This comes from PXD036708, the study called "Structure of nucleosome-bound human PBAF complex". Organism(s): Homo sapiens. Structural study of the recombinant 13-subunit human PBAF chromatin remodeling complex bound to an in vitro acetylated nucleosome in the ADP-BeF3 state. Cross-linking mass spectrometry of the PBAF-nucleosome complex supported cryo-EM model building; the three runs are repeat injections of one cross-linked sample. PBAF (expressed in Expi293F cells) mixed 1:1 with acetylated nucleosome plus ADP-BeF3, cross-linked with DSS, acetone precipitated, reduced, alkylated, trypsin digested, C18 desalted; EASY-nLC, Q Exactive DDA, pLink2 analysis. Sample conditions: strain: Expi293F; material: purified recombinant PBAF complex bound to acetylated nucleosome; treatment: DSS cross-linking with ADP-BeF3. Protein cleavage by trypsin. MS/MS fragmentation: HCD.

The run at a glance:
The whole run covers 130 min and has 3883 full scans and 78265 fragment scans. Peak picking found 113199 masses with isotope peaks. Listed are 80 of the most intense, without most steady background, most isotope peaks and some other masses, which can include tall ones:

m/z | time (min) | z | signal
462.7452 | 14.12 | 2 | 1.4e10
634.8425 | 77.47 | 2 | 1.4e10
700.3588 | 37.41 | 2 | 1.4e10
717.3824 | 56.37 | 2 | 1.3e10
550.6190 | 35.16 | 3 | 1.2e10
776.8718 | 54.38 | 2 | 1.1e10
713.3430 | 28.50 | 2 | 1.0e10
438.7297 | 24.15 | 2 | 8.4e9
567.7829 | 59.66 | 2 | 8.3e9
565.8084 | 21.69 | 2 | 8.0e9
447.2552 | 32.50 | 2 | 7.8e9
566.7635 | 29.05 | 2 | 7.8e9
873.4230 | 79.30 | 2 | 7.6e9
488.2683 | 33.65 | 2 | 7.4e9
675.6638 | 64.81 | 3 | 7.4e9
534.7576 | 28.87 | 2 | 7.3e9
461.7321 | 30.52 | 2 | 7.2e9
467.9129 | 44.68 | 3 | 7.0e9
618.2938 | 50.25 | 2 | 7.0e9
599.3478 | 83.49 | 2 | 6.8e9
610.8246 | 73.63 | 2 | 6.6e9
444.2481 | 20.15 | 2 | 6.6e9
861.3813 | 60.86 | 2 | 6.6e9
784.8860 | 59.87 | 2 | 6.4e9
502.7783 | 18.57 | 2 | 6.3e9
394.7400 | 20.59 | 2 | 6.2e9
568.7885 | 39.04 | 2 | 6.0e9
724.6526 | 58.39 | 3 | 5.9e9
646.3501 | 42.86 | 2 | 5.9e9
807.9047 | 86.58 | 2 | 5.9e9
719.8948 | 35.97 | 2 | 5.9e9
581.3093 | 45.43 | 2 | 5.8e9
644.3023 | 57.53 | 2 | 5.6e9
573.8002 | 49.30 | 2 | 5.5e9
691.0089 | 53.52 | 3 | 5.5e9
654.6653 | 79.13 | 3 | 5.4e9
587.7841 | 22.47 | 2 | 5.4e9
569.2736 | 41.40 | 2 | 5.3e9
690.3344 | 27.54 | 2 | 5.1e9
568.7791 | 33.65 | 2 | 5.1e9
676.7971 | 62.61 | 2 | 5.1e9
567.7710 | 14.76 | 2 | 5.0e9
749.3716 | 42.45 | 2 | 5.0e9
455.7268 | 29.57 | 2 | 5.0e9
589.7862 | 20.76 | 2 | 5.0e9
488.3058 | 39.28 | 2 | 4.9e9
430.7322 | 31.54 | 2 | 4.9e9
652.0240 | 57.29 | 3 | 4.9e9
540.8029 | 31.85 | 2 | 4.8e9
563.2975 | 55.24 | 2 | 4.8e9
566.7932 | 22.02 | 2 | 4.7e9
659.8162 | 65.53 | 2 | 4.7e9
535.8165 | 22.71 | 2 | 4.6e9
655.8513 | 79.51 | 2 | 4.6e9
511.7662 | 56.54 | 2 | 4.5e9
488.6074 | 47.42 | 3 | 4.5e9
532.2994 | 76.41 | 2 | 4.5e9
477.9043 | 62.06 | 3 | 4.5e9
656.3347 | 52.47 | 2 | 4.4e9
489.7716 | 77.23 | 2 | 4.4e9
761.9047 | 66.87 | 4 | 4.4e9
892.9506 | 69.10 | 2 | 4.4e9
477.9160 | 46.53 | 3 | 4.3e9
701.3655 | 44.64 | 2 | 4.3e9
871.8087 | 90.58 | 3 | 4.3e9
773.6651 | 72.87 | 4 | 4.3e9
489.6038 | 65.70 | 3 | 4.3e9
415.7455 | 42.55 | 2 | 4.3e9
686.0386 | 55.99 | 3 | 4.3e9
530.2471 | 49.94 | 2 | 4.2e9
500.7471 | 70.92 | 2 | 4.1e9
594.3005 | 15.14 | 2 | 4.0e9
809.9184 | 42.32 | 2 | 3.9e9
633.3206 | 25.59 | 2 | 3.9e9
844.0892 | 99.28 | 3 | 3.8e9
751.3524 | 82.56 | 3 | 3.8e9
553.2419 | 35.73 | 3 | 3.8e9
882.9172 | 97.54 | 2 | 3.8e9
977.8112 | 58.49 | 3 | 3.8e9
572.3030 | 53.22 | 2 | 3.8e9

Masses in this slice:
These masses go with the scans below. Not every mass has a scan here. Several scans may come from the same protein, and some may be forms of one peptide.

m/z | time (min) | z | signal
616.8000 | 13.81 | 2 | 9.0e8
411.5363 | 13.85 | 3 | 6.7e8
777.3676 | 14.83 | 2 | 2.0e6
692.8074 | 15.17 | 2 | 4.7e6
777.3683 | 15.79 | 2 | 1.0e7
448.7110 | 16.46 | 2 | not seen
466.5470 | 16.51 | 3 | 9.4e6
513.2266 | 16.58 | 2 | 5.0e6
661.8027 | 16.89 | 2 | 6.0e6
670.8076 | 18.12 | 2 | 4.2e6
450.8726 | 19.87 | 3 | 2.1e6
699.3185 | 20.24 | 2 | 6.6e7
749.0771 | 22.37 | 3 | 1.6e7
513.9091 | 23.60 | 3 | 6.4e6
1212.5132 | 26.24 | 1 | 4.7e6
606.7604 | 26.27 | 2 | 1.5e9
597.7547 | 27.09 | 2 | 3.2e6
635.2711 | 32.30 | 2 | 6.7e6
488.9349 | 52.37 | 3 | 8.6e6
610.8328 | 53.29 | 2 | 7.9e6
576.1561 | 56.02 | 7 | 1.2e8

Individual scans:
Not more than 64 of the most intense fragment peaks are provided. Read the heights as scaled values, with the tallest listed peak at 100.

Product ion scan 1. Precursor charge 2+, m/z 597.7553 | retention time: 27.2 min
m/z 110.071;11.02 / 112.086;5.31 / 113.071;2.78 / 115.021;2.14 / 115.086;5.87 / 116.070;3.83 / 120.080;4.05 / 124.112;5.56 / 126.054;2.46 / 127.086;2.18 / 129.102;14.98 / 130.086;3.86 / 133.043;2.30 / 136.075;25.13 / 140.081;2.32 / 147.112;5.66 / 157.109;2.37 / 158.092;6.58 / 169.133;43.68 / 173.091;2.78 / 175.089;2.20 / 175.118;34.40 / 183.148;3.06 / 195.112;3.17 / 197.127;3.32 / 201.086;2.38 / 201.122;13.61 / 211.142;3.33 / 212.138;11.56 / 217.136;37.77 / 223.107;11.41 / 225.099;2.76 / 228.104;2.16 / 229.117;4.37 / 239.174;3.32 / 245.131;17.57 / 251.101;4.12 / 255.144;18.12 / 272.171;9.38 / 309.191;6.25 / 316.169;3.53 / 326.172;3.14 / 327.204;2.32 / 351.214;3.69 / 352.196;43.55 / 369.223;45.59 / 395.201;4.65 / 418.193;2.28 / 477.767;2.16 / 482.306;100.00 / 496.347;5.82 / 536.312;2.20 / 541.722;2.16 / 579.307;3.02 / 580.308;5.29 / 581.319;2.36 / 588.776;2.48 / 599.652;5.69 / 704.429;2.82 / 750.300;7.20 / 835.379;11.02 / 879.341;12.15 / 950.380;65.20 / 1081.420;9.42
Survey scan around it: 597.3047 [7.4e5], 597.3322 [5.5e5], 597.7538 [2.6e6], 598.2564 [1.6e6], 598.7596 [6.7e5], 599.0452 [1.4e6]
Labelled peaks:
175.118 → y1
395.201 → y3
750.300 → y6
879.341 → y7
950.380 → y8
1081.420 → y9
245.131 → b2
316.169 → b3
157.109 → y1-H2O
158.092 → y1-NH3
217.136 → a2
112.086 → imm R-NH3
136.075 → imm Y
Top candidate: LMAED[Dehydrated]EEGYR - 0.45 or LMAEDEE[Dehydrated]GYR - 0.20 or LMAEDE[Dehydrated]EGYR - 0.20 or none of these - 0.15
Too few site-determining ions to place the modification firmly.
Protein: SWI/SNF-related matrix-associated actin-dependent regulator of chromatin subfamily A member 4 (SMARCA4, P51532) (or a close relative)

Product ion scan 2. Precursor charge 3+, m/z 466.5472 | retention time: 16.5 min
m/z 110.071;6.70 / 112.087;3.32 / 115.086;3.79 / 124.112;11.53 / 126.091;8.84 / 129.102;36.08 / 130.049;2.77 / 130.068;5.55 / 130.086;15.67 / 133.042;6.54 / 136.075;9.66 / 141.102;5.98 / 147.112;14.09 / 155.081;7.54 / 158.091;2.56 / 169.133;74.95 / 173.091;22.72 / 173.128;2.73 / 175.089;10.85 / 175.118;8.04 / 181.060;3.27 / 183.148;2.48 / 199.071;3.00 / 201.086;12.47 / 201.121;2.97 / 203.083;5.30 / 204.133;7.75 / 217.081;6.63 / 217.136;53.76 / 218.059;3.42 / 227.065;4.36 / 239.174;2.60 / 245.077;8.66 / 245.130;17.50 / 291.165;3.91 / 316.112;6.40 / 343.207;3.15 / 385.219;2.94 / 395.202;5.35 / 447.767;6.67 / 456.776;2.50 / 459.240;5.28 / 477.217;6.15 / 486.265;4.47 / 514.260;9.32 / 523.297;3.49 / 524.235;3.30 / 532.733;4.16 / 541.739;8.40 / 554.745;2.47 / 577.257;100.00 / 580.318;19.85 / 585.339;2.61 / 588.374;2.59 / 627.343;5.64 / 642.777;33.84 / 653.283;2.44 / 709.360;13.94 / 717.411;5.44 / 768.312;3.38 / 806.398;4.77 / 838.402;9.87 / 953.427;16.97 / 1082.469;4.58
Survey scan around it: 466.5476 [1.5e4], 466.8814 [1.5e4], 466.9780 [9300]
Labelled peaks: nothing assigned
Top candidate: not identified

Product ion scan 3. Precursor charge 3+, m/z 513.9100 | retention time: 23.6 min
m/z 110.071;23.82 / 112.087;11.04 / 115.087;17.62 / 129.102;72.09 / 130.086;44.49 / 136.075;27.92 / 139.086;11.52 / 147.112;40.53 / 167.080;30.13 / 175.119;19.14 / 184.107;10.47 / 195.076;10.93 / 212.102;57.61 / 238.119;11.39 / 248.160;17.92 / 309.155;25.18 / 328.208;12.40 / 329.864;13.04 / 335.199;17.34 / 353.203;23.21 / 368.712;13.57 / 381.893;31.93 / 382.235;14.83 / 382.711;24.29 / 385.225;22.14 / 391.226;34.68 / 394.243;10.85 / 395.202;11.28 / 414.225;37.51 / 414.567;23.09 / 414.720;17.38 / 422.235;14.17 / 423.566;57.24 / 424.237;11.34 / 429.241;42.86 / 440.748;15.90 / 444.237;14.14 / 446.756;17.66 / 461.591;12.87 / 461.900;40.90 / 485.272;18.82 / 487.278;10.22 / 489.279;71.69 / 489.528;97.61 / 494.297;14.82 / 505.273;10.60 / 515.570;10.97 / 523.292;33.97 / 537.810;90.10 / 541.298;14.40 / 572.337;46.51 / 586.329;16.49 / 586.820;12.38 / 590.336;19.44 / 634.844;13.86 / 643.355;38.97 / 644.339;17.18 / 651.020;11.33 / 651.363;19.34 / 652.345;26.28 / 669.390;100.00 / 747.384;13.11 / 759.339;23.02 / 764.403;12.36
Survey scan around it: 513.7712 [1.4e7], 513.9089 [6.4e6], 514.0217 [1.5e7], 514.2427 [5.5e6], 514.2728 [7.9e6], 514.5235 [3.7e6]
Labelled peaks:
147.112 → y1
523.292 → y4
652.345 → y5
444.237 → b3
759.339 → b6
129.102 → y1-H2O
130.086 → y1-NH3
112.087 → imm R-NH3
136.075 → imm Y
Top candidate: [Carbamyl]-RLMAEDEEGYRK - 0.35 or none of these - 0.65
Protein: SWI/SNF-related matrix-associated actin-dependent regulator of chromatin subfamily A member 4 (SMARCA4, P51532) (or a close relative), if the peptide is right

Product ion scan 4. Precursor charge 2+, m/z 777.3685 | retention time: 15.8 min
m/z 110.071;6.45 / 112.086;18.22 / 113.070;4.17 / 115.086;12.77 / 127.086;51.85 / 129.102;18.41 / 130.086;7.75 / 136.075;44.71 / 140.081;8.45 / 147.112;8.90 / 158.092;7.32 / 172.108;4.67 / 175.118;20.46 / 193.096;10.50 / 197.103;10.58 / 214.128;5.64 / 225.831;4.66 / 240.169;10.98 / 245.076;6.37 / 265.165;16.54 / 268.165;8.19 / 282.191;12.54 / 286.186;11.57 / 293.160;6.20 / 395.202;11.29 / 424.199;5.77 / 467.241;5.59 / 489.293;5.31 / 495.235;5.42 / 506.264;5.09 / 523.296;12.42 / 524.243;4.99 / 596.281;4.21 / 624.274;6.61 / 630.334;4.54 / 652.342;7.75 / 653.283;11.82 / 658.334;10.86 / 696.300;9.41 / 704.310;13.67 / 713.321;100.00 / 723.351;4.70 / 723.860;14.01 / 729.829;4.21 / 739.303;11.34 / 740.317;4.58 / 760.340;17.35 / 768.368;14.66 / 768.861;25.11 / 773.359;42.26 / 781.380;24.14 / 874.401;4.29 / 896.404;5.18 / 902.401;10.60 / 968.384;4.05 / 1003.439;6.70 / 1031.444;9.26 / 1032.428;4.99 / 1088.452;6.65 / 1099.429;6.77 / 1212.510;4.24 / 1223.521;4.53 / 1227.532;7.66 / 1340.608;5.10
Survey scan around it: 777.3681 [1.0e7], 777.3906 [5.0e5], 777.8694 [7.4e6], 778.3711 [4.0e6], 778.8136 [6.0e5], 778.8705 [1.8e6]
Labelled peaks:
147.112 → y1
523.296 → y4
652.342 → y5
781.380 → y6
896.404 → y7
1227.532 → y10
1340.608 → y11
214.128 → b1
658.334 → b5
773.359 → b6
902.401 → b7
1031.444 → b8
1088.452 → b9
704.310 → b11 2+
129.102 → y1-H2O
130.086 → y1-NH3
286.186 → y2-NH3
506.264 → y4-NH3
630.334 → a5
874.401 → a7
768.368 → precursor-H2O 2+
768.861 → precursor-NH3 2+
112.086 → imm R-NH3
136.075 → imm Y
Top candidate: [Carbamidomethyl]-RLMAEDEEGYRK - 0.80 or none of these - 0.20
Protein: SWI/SNF-related matrix-associated actin-dependent regulator of chromatin subfamily A member 4 (SMARCA4, P51532) (or a close relative), if the peptide is right

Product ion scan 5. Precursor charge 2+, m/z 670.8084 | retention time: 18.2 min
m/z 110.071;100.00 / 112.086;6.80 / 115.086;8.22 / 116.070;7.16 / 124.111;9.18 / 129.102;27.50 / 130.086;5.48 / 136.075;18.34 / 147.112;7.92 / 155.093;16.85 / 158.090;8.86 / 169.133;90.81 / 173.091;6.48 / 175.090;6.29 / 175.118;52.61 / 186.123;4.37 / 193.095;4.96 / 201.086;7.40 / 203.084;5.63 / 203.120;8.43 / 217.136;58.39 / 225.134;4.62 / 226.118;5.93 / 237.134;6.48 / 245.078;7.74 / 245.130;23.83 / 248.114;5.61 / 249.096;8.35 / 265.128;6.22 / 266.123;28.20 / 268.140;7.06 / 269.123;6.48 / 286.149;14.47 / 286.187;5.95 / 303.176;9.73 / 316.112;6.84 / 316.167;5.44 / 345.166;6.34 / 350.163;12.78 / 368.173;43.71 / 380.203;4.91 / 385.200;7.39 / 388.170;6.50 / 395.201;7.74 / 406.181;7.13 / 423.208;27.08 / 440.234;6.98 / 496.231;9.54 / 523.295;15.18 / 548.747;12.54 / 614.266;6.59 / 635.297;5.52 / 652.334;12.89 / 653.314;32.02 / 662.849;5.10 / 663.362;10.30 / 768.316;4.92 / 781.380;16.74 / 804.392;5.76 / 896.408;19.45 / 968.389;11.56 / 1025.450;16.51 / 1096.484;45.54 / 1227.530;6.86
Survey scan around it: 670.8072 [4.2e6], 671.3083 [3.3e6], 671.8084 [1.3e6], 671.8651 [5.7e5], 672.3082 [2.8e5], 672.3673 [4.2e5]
Labelled peaks:
147.112 → y1
523.295 → y4
652.334 → y5
781.380 → y6
896.408 → y7
1025.450 → y8
1096.484 → y9
548.747 → y9 2+
1227.530 → y10
614.266 → y10 2+
245.130 → b2
316.167 → b3
129.102 → y1-H2O
130.086 → y1-NH3
286.187 → y2-NH3
217.136 → a2
316.112 → int(AED)
112.086 → imm R-NH3
136.075 → imm Y
Top candidate: LMAEDEEGYRK - 0.99
Protein: SWI/SNF-related matrix-associated actin-dependent regulator of chromatin subfamily A member 4 (SMARCA4, P51532) (or a close relative)

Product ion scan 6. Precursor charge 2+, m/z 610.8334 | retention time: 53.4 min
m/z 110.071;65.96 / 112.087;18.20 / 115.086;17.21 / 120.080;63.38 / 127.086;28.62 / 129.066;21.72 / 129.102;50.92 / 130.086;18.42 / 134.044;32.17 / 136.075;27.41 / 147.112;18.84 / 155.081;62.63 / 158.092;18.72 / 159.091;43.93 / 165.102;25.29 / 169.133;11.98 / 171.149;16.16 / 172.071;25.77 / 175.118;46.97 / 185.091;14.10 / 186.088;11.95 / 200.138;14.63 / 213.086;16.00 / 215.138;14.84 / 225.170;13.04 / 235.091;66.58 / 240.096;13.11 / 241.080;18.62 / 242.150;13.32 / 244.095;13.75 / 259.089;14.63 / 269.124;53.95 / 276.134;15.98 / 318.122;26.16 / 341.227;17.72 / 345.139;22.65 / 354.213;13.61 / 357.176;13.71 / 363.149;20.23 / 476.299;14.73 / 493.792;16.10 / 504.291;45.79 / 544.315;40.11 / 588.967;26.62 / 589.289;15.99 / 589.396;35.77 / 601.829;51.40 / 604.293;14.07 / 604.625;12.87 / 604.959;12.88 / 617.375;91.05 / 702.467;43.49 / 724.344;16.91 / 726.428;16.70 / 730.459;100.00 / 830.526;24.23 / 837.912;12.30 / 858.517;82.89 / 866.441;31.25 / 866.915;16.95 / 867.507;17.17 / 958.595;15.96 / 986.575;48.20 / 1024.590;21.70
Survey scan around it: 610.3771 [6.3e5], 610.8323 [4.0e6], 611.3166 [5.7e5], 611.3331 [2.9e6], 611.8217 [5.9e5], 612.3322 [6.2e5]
Labelled peaks:
134.044 → y1
235.091 → y2
363.149 → y3
604.293 → y5
341.227 → b3
504.291 → b4
617.375 → b5
730.459 → b6
858.517 → b7
986.575 → b8
493.792 → b8 2+
544.315 → b9 2+
345.139 → y3-H2O
476.299 → a4
702.467 → a6
830.526 → a7
601.829 → precursor-H2O 2+
112.087 → imm R-NH3
136.075 → imm Y
Top candidate: RLAYLLQQTD - 0.99
Protein: SWI/SNF-related matrix-associated actin-dependent regulator of chromatin subfamily A member 4 (SMARCA4, P51532) (or a close relative)

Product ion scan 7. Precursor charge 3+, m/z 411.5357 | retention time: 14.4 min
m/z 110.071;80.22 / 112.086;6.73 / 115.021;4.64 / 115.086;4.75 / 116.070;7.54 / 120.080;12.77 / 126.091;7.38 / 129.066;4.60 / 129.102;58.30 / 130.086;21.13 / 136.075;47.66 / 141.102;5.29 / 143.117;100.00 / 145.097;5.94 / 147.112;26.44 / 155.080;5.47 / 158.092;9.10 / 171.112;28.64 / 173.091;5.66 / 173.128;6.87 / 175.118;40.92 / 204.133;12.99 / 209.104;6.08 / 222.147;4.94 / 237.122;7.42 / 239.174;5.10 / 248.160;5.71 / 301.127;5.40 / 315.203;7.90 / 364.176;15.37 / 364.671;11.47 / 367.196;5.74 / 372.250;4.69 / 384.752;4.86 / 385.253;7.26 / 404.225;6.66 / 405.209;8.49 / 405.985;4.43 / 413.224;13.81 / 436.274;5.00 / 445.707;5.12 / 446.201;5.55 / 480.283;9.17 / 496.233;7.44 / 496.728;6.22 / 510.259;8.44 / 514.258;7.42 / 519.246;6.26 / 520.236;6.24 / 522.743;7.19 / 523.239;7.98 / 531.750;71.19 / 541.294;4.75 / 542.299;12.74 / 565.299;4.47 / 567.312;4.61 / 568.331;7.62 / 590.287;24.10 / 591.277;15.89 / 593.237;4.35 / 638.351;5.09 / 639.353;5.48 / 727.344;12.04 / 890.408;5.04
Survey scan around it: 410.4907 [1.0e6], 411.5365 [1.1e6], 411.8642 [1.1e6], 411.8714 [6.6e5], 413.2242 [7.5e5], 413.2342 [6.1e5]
Labelled peaks:
175.118 → y1
405.209 → y3
519.246 → y4
590.287 → y5
727.344 → y6
364.176 → y6 2+
890.408 → y7
445.707 → y7 2+
496.233 → y8 2+
531.750 → y9 2+
171.112 → b2
158.092 → y1-NH3
522.743 → y9-H2O 2+
523.239 → y9-NH3 2+
143.117 → a2
145.097 → int(AT-CO)
155.080 → int(AT-H2O)
173.091 → int(AT)
209.104 → int(HA)
301.127 → int(YH)
110.071 → imm H
112.086 → imm R-NH3
136.075 → imm Y
Top candidate: AVATYHANTER - 0.99
Protein: SWI/SNF-related matrix-associated actin-dependent regulator of chromatin subfamily A member 4 (SMARCA4, P51532)

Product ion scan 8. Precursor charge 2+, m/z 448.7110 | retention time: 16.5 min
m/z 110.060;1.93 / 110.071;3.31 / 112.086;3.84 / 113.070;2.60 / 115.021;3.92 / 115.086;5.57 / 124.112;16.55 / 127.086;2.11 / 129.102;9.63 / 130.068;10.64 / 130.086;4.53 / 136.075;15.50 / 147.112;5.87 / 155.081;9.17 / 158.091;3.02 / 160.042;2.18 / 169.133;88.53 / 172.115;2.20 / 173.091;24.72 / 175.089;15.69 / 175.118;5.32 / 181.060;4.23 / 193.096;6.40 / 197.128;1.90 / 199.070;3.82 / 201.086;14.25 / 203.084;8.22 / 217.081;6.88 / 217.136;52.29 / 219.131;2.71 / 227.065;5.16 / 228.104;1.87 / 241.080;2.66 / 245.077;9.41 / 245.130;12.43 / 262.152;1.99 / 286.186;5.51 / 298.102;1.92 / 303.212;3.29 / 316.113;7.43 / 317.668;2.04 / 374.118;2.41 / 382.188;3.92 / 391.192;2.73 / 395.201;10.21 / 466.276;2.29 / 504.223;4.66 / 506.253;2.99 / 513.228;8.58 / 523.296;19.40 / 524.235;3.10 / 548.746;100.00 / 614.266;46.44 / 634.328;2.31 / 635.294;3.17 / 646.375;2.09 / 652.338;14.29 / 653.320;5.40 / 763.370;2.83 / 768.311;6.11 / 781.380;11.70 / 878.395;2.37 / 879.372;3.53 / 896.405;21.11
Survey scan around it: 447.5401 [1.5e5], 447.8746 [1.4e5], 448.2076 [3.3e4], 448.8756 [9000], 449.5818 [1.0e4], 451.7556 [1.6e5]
Against scan 5, the neutral mass is about 444.19 Da lighter. Shared peaks include that scan's y1, y4, y5 and y6.
Labelled peaks:
147.112 → y1
303.212 → y2
466.276 → y3
523.296 → y4
262.152 → y4 2+
652.338 → y5
781.380 → y6
391.192 → y6 2+
245.077 → b2
374.118 → b3
129.102 → y1-H2O
130.086 → y1-NH3
286.186 → y2-NH3
634.328 → y5-H2O
317.668 → y5-H2O 2+
763.370 → y6-H2O
382.188 → y6-H2O 2+
227.065 → b2-H2O
217.081 → a2
896.405 → precursor
112.086 → imm R-NH3
136.075 → imm Y
Top candidate: DEEGYRK - 0.90
Protein: SWI/SNF-related matrix-associated actin-dependent regulator of chromatin subfamily A member 4 (SMARCA4, P51532) (or a close relative)

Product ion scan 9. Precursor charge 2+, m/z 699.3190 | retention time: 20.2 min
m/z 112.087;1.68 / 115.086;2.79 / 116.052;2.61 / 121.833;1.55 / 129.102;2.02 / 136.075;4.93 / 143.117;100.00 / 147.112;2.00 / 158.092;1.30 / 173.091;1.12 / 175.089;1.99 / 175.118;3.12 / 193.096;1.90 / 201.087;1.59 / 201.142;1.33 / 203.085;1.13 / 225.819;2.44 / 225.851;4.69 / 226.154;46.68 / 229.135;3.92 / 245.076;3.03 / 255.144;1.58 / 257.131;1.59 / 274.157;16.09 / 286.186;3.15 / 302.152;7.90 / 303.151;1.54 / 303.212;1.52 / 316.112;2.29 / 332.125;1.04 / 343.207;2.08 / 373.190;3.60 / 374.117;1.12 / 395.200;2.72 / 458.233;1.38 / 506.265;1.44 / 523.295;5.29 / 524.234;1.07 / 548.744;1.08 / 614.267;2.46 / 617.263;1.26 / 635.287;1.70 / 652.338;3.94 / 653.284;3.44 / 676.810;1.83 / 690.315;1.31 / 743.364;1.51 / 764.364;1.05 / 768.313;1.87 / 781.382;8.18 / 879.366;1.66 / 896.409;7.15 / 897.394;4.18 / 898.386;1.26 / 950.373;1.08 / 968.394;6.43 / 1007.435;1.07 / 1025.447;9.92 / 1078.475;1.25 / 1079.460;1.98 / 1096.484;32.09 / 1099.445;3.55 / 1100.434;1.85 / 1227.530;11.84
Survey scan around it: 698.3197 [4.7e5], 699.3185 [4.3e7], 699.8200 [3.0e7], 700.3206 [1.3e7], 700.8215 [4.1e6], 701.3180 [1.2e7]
Compared with scan 5, this peptide measures about 57.02 Da heavier. The peaks in common include scan 5's y5, y6, y7, y8, y9, y9 2+, y10 and y10 2+. Moved by the same mass: scan 5's b2 to 302.152, b3 to 373.190.
Labelled peaks:
147.112 → y1
303.212 → y2
523.295 → y4
652.338 → y5
781.382 → y6
896.409 → y7
1025.447 → y8
1096.484 → y9
548.744 → y9 2+
1227.530 → y10
614.267 → y10 2+
302.152 → b2
373.190 → b3
617.263 → b5
129.102 → y1-H2O
286.186 → y2-NH3
506.265 → y4-NH3
764.364 → y6-NH3
1007.435 → y8-H2O
1078.475 → y9-H2O
1079.460 → y9-NH3
143.117 → a1
274.157 → a2
690.315 → precursor-H2O 2+
173.091 → int(AE-CO)
175.089 → int(MA-CO)
201.087 → int(AE)
203.085 → int(MA)
245.076 → int(ED)
316.112 → int(AED)
332.125 → int(MAE)
374.117 → int(EDE)
112.087 → imm R-NH3
136.075 → imm Y
Top candidate: [Carbamidomethyl]-LMAEDEEGYRK - 0.80 or none of these - 0.20
Protein: SWI/SNF-related matrix-associated actin-dependent regulator of chromatin subfamily A member 4 (SMARCA4, P51532) (or a close relative), if the peptide is right

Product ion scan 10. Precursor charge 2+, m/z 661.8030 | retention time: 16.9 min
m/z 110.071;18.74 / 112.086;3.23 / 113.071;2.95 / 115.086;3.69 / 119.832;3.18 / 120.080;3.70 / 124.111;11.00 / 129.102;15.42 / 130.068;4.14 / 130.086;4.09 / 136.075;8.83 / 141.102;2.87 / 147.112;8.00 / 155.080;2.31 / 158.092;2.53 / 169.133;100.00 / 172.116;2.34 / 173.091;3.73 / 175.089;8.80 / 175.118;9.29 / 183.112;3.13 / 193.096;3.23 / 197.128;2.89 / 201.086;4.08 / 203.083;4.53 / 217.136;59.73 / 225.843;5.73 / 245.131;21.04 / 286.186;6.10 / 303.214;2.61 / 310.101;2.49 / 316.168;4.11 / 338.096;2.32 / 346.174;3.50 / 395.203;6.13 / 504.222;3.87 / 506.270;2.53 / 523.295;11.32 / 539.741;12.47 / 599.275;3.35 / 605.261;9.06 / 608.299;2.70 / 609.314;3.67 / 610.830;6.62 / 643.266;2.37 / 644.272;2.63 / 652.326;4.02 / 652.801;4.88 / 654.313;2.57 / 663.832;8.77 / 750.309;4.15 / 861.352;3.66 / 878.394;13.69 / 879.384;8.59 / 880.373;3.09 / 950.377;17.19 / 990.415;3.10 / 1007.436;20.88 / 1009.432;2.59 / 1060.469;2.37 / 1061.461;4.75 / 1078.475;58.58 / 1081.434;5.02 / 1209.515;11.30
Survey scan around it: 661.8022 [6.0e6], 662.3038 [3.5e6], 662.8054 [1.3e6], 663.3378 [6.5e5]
Relative to scan 5, the neutral mass is about 18.01 Da lighter. The peaks in common include that scan's b2, b3, y1 and y4. Shifted by that mass, divided by the ion's charge: scan 5's y7 to 878.394, y8 to 1007.436, y9 to 1078.475, y9 2+ to 539.741, y10 to 1209.515.
Labelled peaks:
147.112 → y1
303.214 → y2
523.295 → y4
878.394 → y7
1007.436 → y8
504.222 → y8 2+
1078.475 → y9
539.741 → y9 2+
1209.515 → y10
605.261 → y10 2+
245.131 → b2
316.168 → b3
129.102 → y1-H2O
130.086 → y1-NH3
286.186 → y2-NH3
506.270 → y4-NH3
990.415 → y8-NH3
1060.469 → y9-H2O
217.136 → a2
652.801 → precursor-H2O 2+
173.091 → int(AE-CO)
175.089 → int(MA-CO)
201.086 → int(AE)
203.083 → int(MA)
112.086 → imm R-NH3
136.075 → imm Y
Top candidate: LMAED[Dehydrated]EEGYRK - 0.55 or LMAEDE[Dehydrated]EGYRK - 0.30 or none of these - 0.15
Too few site-determining ions to place the modification firmly.
Protein: SWI/SNF-related matrix-associated actin-dependent regulator of chromatin subfamily A member 4 (SMARCA4, P51532) (or a close relative)

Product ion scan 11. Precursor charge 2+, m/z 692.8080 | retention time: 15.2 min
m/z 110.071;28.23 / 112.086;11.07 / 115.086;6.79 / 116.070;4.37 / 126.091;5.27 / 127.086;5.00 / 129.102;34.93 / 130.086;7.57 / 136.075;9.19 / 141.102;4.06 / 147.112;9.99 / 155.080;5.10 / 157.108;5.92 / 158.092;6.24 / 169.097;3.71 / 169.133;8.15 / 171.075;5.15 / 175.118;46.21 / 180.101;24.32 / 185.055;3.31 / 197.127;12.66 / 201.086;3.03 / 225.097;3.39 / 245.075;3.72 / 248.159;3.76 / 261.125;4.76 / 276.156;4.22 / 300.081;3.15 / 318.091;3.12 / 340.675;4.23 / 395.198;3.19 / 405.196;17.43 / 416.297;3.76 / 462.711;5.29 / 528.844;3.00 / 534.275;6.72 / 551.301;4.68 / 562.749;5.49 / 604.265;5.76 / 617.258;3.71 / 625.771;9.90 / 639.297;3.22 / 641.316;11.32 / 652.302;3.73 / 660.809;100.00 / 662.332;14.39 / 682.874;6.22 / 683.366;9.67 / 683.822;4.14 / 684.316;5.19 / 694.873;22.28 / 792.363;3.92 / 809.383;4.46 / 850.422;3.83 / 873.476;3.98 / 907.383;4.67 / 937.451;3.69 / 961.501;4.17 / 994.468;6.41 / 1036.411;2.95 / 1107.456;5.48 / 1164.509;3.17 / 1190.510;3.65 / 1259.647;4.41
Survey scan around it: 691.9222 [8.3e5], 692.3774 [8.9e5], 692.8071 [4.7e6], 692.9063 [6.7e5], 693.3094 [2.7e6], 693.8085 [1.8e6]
Labelled peaks: nothing assigned
Top candidate: unassigned

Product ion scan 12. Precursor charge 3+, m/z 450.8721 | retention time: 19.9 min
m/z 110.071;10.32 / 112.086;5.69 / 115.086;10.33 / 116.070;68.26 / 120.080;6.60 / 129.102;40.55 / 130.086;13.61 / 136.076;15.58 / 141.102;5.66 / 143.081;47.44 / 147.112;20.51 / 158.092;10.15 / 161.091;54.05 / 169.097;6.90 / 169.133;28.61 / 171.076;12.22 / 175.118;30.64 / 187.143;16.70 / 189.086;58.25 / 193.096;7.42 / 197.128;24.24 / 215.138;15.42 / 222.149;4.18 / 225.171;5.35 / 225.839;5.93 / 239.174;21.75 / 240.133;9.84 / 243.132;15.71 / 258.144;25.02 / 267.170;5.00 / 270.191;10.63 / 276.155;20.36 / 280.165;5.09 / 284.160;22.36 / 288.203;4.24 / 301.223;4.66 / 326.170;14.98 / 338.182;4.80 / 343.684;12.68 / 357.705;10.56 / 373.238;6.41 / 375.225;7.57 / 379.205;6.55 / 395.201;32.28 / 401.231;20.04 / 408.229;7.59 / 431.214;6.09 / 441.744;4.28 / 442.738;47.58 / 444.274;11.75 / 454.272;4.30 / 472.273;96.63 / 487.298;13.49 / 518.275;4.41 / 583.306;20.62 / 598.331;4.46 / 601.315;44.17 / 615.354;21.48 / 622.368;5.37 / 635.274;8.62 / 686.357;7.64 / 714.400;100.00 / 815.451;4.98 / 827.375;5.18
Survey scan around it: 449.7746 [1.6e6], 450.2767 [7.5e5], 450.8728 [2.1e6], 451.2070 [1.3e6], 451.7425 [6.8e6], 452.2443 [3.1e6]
Labelled peaks:
175.118 → y1
338.182 → y2
395.201 → y3
270.191 → b2
401.231 → b3
472.273 → b4
601.315 → b5
827.375 → b7
158.092 → y1-NH3
635.274 → y5-H2O
583.306 → b5-H2O
373.238 → a3
444.274 → a4
112.086 → imm R-NH3
136.076 → imm Y
Top candidate: RLMAED[Dehydrated]EEGYR - 0.40 or RLMAEDE[Dehydrated]EGYR - 0.25 or RLMAE[Dehydrated]DEEGYR - 0.15 or RLMAEDEE[Dehydrated]GYR - 0.05
Too few site-determining ions to place the modification firmly.
Protein: SWI/SNF-related matrix-associated actin-dependent regulator of chromatin subfamily A member 4 (SMARCA4, P51532) (or a close relative)

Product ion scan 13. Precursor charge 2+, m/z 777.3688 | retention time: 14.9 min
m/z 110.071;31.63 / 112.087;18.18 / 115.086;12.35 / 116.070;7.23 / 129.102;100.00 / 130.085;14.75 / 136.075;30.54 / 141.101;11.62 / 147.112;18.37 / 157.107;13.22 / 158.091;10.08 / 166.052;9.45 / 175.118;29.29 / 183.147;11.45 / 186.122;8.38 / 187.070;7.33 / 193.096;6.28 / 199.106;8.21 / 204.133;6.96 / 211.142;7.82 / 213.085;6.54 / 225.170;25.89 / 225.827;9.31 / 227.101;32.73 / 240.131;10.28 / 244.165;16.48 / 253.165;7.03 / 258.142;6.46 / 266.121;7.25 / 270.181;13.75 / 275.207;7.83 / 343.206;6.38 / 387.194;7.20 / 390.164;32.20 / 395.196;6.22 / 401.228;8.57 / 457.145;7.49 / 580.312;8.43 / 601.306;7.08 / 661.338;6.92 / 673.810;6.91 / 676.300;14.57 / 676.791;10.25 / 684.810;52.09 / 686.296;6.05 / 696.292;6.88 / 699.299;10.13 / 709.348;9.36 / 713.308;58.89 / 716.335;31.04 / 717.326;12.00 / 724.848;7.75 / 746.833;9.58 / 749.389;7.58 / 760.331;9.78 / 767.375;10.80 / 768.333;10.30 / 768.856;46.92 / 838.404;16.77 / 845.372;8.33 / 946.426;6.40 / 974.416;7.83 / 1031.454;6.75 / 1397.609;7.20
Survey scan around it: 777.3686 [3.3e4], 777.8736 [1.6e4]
Labelled peaks: nothing assigned
Top candidate: no reliable match

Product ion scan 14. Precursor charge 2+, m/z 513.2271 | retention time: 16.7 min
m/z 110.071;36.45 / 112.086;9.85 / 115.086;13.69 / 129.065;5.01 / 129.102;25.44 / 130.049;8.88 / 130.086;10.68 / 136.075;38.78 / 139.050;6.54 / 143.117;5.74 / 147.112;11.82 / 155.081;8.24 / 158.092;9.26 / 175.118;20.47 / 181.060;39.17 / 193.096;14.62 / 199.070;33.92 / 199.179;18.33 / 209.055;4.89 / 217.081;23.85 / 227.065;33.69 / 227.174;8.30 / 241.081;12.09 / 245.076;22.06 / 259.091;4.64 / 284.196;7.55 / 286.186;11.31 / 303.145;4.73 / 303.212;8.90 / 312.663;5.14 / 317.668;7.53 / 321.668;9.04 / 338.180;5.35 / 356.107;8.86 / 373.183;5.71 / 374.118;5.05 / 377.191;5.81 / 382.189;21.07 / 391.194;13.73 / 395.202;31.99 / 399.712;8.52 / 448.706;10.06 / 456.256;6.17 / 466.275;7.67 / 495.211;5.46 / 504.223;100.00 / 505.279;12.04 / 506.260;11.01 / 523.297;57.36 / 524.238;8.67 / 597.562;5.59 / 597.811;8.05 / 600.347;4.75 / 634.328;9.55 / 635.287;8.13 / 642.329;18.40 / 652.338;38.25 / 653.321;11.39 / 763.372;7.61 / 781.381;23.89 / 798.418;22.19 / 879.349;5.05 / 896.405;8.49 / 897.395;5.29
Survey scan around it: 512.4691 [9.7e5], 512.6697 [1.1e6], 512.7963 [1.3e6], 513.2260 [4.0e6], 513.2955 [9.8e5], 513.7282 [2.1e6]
Relative to scan 8, this peptide measures about 129.03 Da heavier. Recurring here: scan 8's y1, y2, y3, y4, y5, y6 and y6 2+. Shifted by that mass: scan 8's b2 to 374.118 (b3 here).
Labelled peaks:
147.112 → y1
303.212 → y2
466.275 → y3
523.297 → y4
652.338 → y5
781.381 → y6
391.194 → y6 2+
896.405 → y7
448.706 → y7 2+
245.076 → b2
374.118 → b3
879.349 → b7
129.102 → y1-H2O
130.086 → y1-NH3
286.186 → y2-NH3
634.328 → y5-H2O
317.668 → y5-H2O 2+
763.372 → y6-H2O
382.189 → y6-H2O 2+
227.065 → b2-H2O
356.107 → b3-H2O
217.081 → a2
504.223 → precursor-H2O 2+
241.081 → int(EE-H2O)
259.091 → int(EE)
377.191 → int(GYR)
112.086 → imm R-NH3
136.075 → imm Y
Top candidate: EDEEGYRK - 0.99
Protein: SWI/SNF-related matrix-associated actin-dependent regulator of chromatin subfamily A member 4 (SMARCA4, P51532) (or a close relative)

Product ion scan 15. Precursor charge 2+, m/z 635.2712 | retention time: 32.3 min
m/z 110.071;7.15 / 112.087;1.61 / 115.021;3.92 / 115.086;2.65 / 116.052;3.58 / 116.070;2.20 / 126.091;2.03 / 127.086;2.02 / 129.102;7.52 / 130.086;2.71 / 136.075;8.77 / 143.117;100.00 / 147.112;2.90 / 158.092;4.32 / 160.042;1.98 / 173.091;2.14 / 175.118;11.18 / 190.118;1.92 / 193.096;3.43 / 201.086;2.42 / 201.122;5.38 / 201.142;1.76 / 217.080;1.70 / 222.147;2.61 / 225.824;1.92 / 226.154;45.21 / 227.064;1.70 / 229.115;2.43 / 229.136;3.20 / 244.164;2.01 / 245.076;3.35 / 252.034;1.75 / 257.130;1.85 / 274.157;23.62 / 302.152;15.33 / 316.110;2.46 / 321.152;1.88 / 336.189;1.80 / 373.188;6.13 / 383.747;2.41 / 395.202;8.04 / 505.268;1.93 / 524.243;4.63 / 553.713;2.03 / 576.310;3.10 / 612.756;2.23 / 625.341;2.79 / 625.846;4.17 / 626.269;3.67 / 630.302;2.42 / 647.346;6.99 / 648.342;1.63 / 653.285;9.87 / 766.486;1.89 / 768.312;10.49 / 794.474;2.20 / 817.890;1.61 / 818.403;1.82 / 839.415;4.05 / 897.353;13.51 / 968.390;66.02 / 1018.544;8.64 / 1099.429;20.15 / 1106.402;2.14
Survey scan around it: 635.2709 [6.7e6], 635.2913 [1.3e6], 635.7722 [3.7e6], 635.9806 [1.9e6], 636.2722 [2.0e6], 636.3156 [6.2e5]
Labelled peaks:
175.118 → y1
395.202 → y3
524.243 → y4
653.285 → y5
768.312 → y6
897.353 → y7
968.390 → y8
1099.429 → y9
302.152 → b2
373.188 → b3
158.092 → y1-NH3
321.152 → y2-NH3
143.117 → a1
274.157 → a2
626.269 → precursor-H2O 2+
173.091 → int(AE-CO)
201.086 → int(AE)
217.080 → int(ED-CO)
227.064 → int(ED-H2O)
245.076 → int(ED)
316.110 → int(AED)
112.087 → imm R-NH3
136.075 → imm Y
Top candidate: [Carbamidomethyl]-LMAEDEEGYR - 0.85 or none of these - 0.15
Protein: SWI/SNF-related matrix-associated actin-dependent regulator of chromatin subfamily A member 4 (SMARCA4, P51532) (or a close relative)

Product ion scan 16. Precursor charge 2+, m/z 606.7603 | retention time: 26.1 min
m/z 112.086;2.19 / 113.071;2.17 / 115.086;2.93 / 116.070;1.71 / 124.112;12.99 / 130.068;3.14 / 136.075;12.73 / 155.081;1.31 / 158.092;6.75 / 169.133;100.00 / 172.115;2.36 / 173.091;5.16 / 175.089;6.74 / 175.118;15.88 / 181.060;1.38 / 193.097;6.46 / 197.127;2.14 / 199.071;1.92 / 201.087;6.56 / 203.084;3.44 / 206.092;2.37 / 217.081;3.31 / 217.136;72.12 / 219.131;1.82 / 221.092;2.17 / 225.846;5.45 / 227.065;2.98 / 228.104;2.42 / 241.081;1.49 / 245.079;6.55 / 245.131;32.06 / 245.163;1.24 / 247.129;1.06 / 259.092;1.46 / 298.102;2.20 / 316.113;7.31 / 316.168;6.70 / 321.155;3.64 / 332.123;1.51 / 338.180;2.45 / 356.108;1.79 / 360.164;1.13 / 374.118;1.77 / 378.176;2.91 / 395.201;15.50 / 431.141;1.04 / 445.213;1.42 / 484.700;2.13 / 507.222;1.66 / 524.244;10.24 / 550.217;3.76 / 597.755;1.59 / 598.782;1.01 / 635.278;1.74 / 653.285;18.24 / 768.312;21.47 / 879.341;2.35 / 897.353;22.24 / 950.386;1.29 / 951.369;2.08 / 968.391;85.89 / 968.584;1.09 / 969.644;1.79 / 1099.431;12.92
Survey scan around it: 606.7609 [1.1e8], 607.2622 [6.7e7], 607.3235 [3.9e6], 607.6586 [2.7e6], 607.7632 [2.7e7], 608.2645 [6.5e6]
Relative to scan 15, this peptide measures about 57.02 Da lighter. The peaks in common include that scan's y1, y3, y4, y5, y6, y7, y8 and y9. Shifted by that mass: scan 15's b2 to 245.131, b3 to 316.168.
Labelled peaks:
175.118 → y1
338.180 → y2
395.201 → y3
524.244 → y4
653.285 → y5
768.312 → y6
897.353 → y7
968.391 → y8
484.700 → y8 2+
1099.431 → y9
550.217 → y9 2+
245.131 → b2
316.168 → b3
445.213 → b4
158.092 → y1-NH3
321.155 → y2-NH3
378.176 → y3-NH3
507.222 → y4-NH3
635.278 → y5-H2O
879.341 → y7-H2O
950.386 → y8-H2O
951.369 → y8-NH3
217.136 → a2
597.755 → precursor-H2O 2+
173.091 → int(AE-CO)
175.089 → int(MA-CO)
193.097 → int(GY-CO)
201.087 → int(AE)
203.084 → int(MA)
221.092 → int(GY)
241.081 → int(EE-H2O)
259.092 → int(EE)
298.102 → int(AED-H2O)
316.113 → int(AED)
332.123 → int(MAE)
356.108 → int(EDE-H2O)
374.118 → int(EDE)
431.141 → int(DEEG)
112.086 → imm R-NH3
136.075 → imm Y
Top candidate: LMAEDEEGYR - 0.99
Protein: SWI/SNF-related matrix-associated actin-dependent regulator of chromatin subfamily A member 4 (SMARCA4, P51532) (or a close relative)

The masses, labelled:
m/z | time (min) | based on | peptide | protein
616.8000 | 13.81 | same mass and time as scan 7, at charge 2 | AVATYHANTER | SMARCA4
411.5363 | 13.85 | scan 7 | AVATYHANTER | SMARCA4
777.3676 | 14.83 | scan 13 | not assigned | -
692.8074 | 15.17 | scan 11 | not assigned | -
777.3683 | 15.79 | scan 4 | [Carbamidomethyl]-RLMAEDEEGYRK (uncertain) | SMARCA4 (or a close relative), if the peptide is right
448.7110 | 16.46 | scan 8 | DEEGYRK | SMARCA4 (or a close relative)
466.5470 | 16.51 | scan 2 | not assigned | -
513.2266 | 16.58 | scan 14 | EDEEGYRK | SMARCA4 (or a close relative)
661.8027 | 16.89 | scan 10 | LMAED[Dehydrated]EEGYRK (site uncertain) | SMARCA4 (or a close relative)
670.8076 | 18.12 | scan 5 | LMAEDEEGYRK | SMARCA4 (or a close relative)
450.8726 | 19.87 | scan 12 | RLMAED[Dehydrated]EEGYR (site uncertain) | SMARCA4 (or a close relative)
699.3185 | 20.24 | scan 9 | [Carbamidomethyl]-LMAEDEEGYRK (uncertain) | SMARCA4 (or a close relative), if the peptide is right
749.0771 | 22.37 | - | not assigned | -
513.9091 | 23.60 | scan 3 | [Carbamyl]-RLMAEDEEGYRK (only a guess) | SMARCA4 (or a close relative), if the peptide is right
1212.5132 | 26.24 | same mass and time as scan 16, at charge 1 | LMAEDEEGYR | SMARCA4 (or a close relative)
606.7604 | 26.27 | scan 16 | LMAEDEEGYR | SMARCA4 (or a close relative)
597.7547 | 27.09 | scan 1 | LMAED[Dehydrated]EEGYR (site uncertain) | SMARCA4 (or a close relative)
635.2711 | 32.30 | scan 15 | [Carbamidomethyl]-LMAEDEEGYR | SMARCA4 (or a close relative)
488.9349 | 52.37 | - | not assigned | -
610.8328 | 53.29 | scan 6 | RLAYLLQQTD | SMARCA4 (or a close relative)
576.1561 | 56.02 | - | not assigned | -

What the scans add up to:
- Scans 1, 5, 6, 7, 8, 10, 12, 14, 15 and 16: 7 peptides of SWI/SNF-related matrix-associated actin-dependent regulator of chromatin subfamily A member 4 (SMARCA4, P51532). These scans cover residues 503-513, 529-540 and 549-558 of its 1647 residues. 6 of the peptides could also come from a close relative. Scans 3, 4 and 9 may belong here too.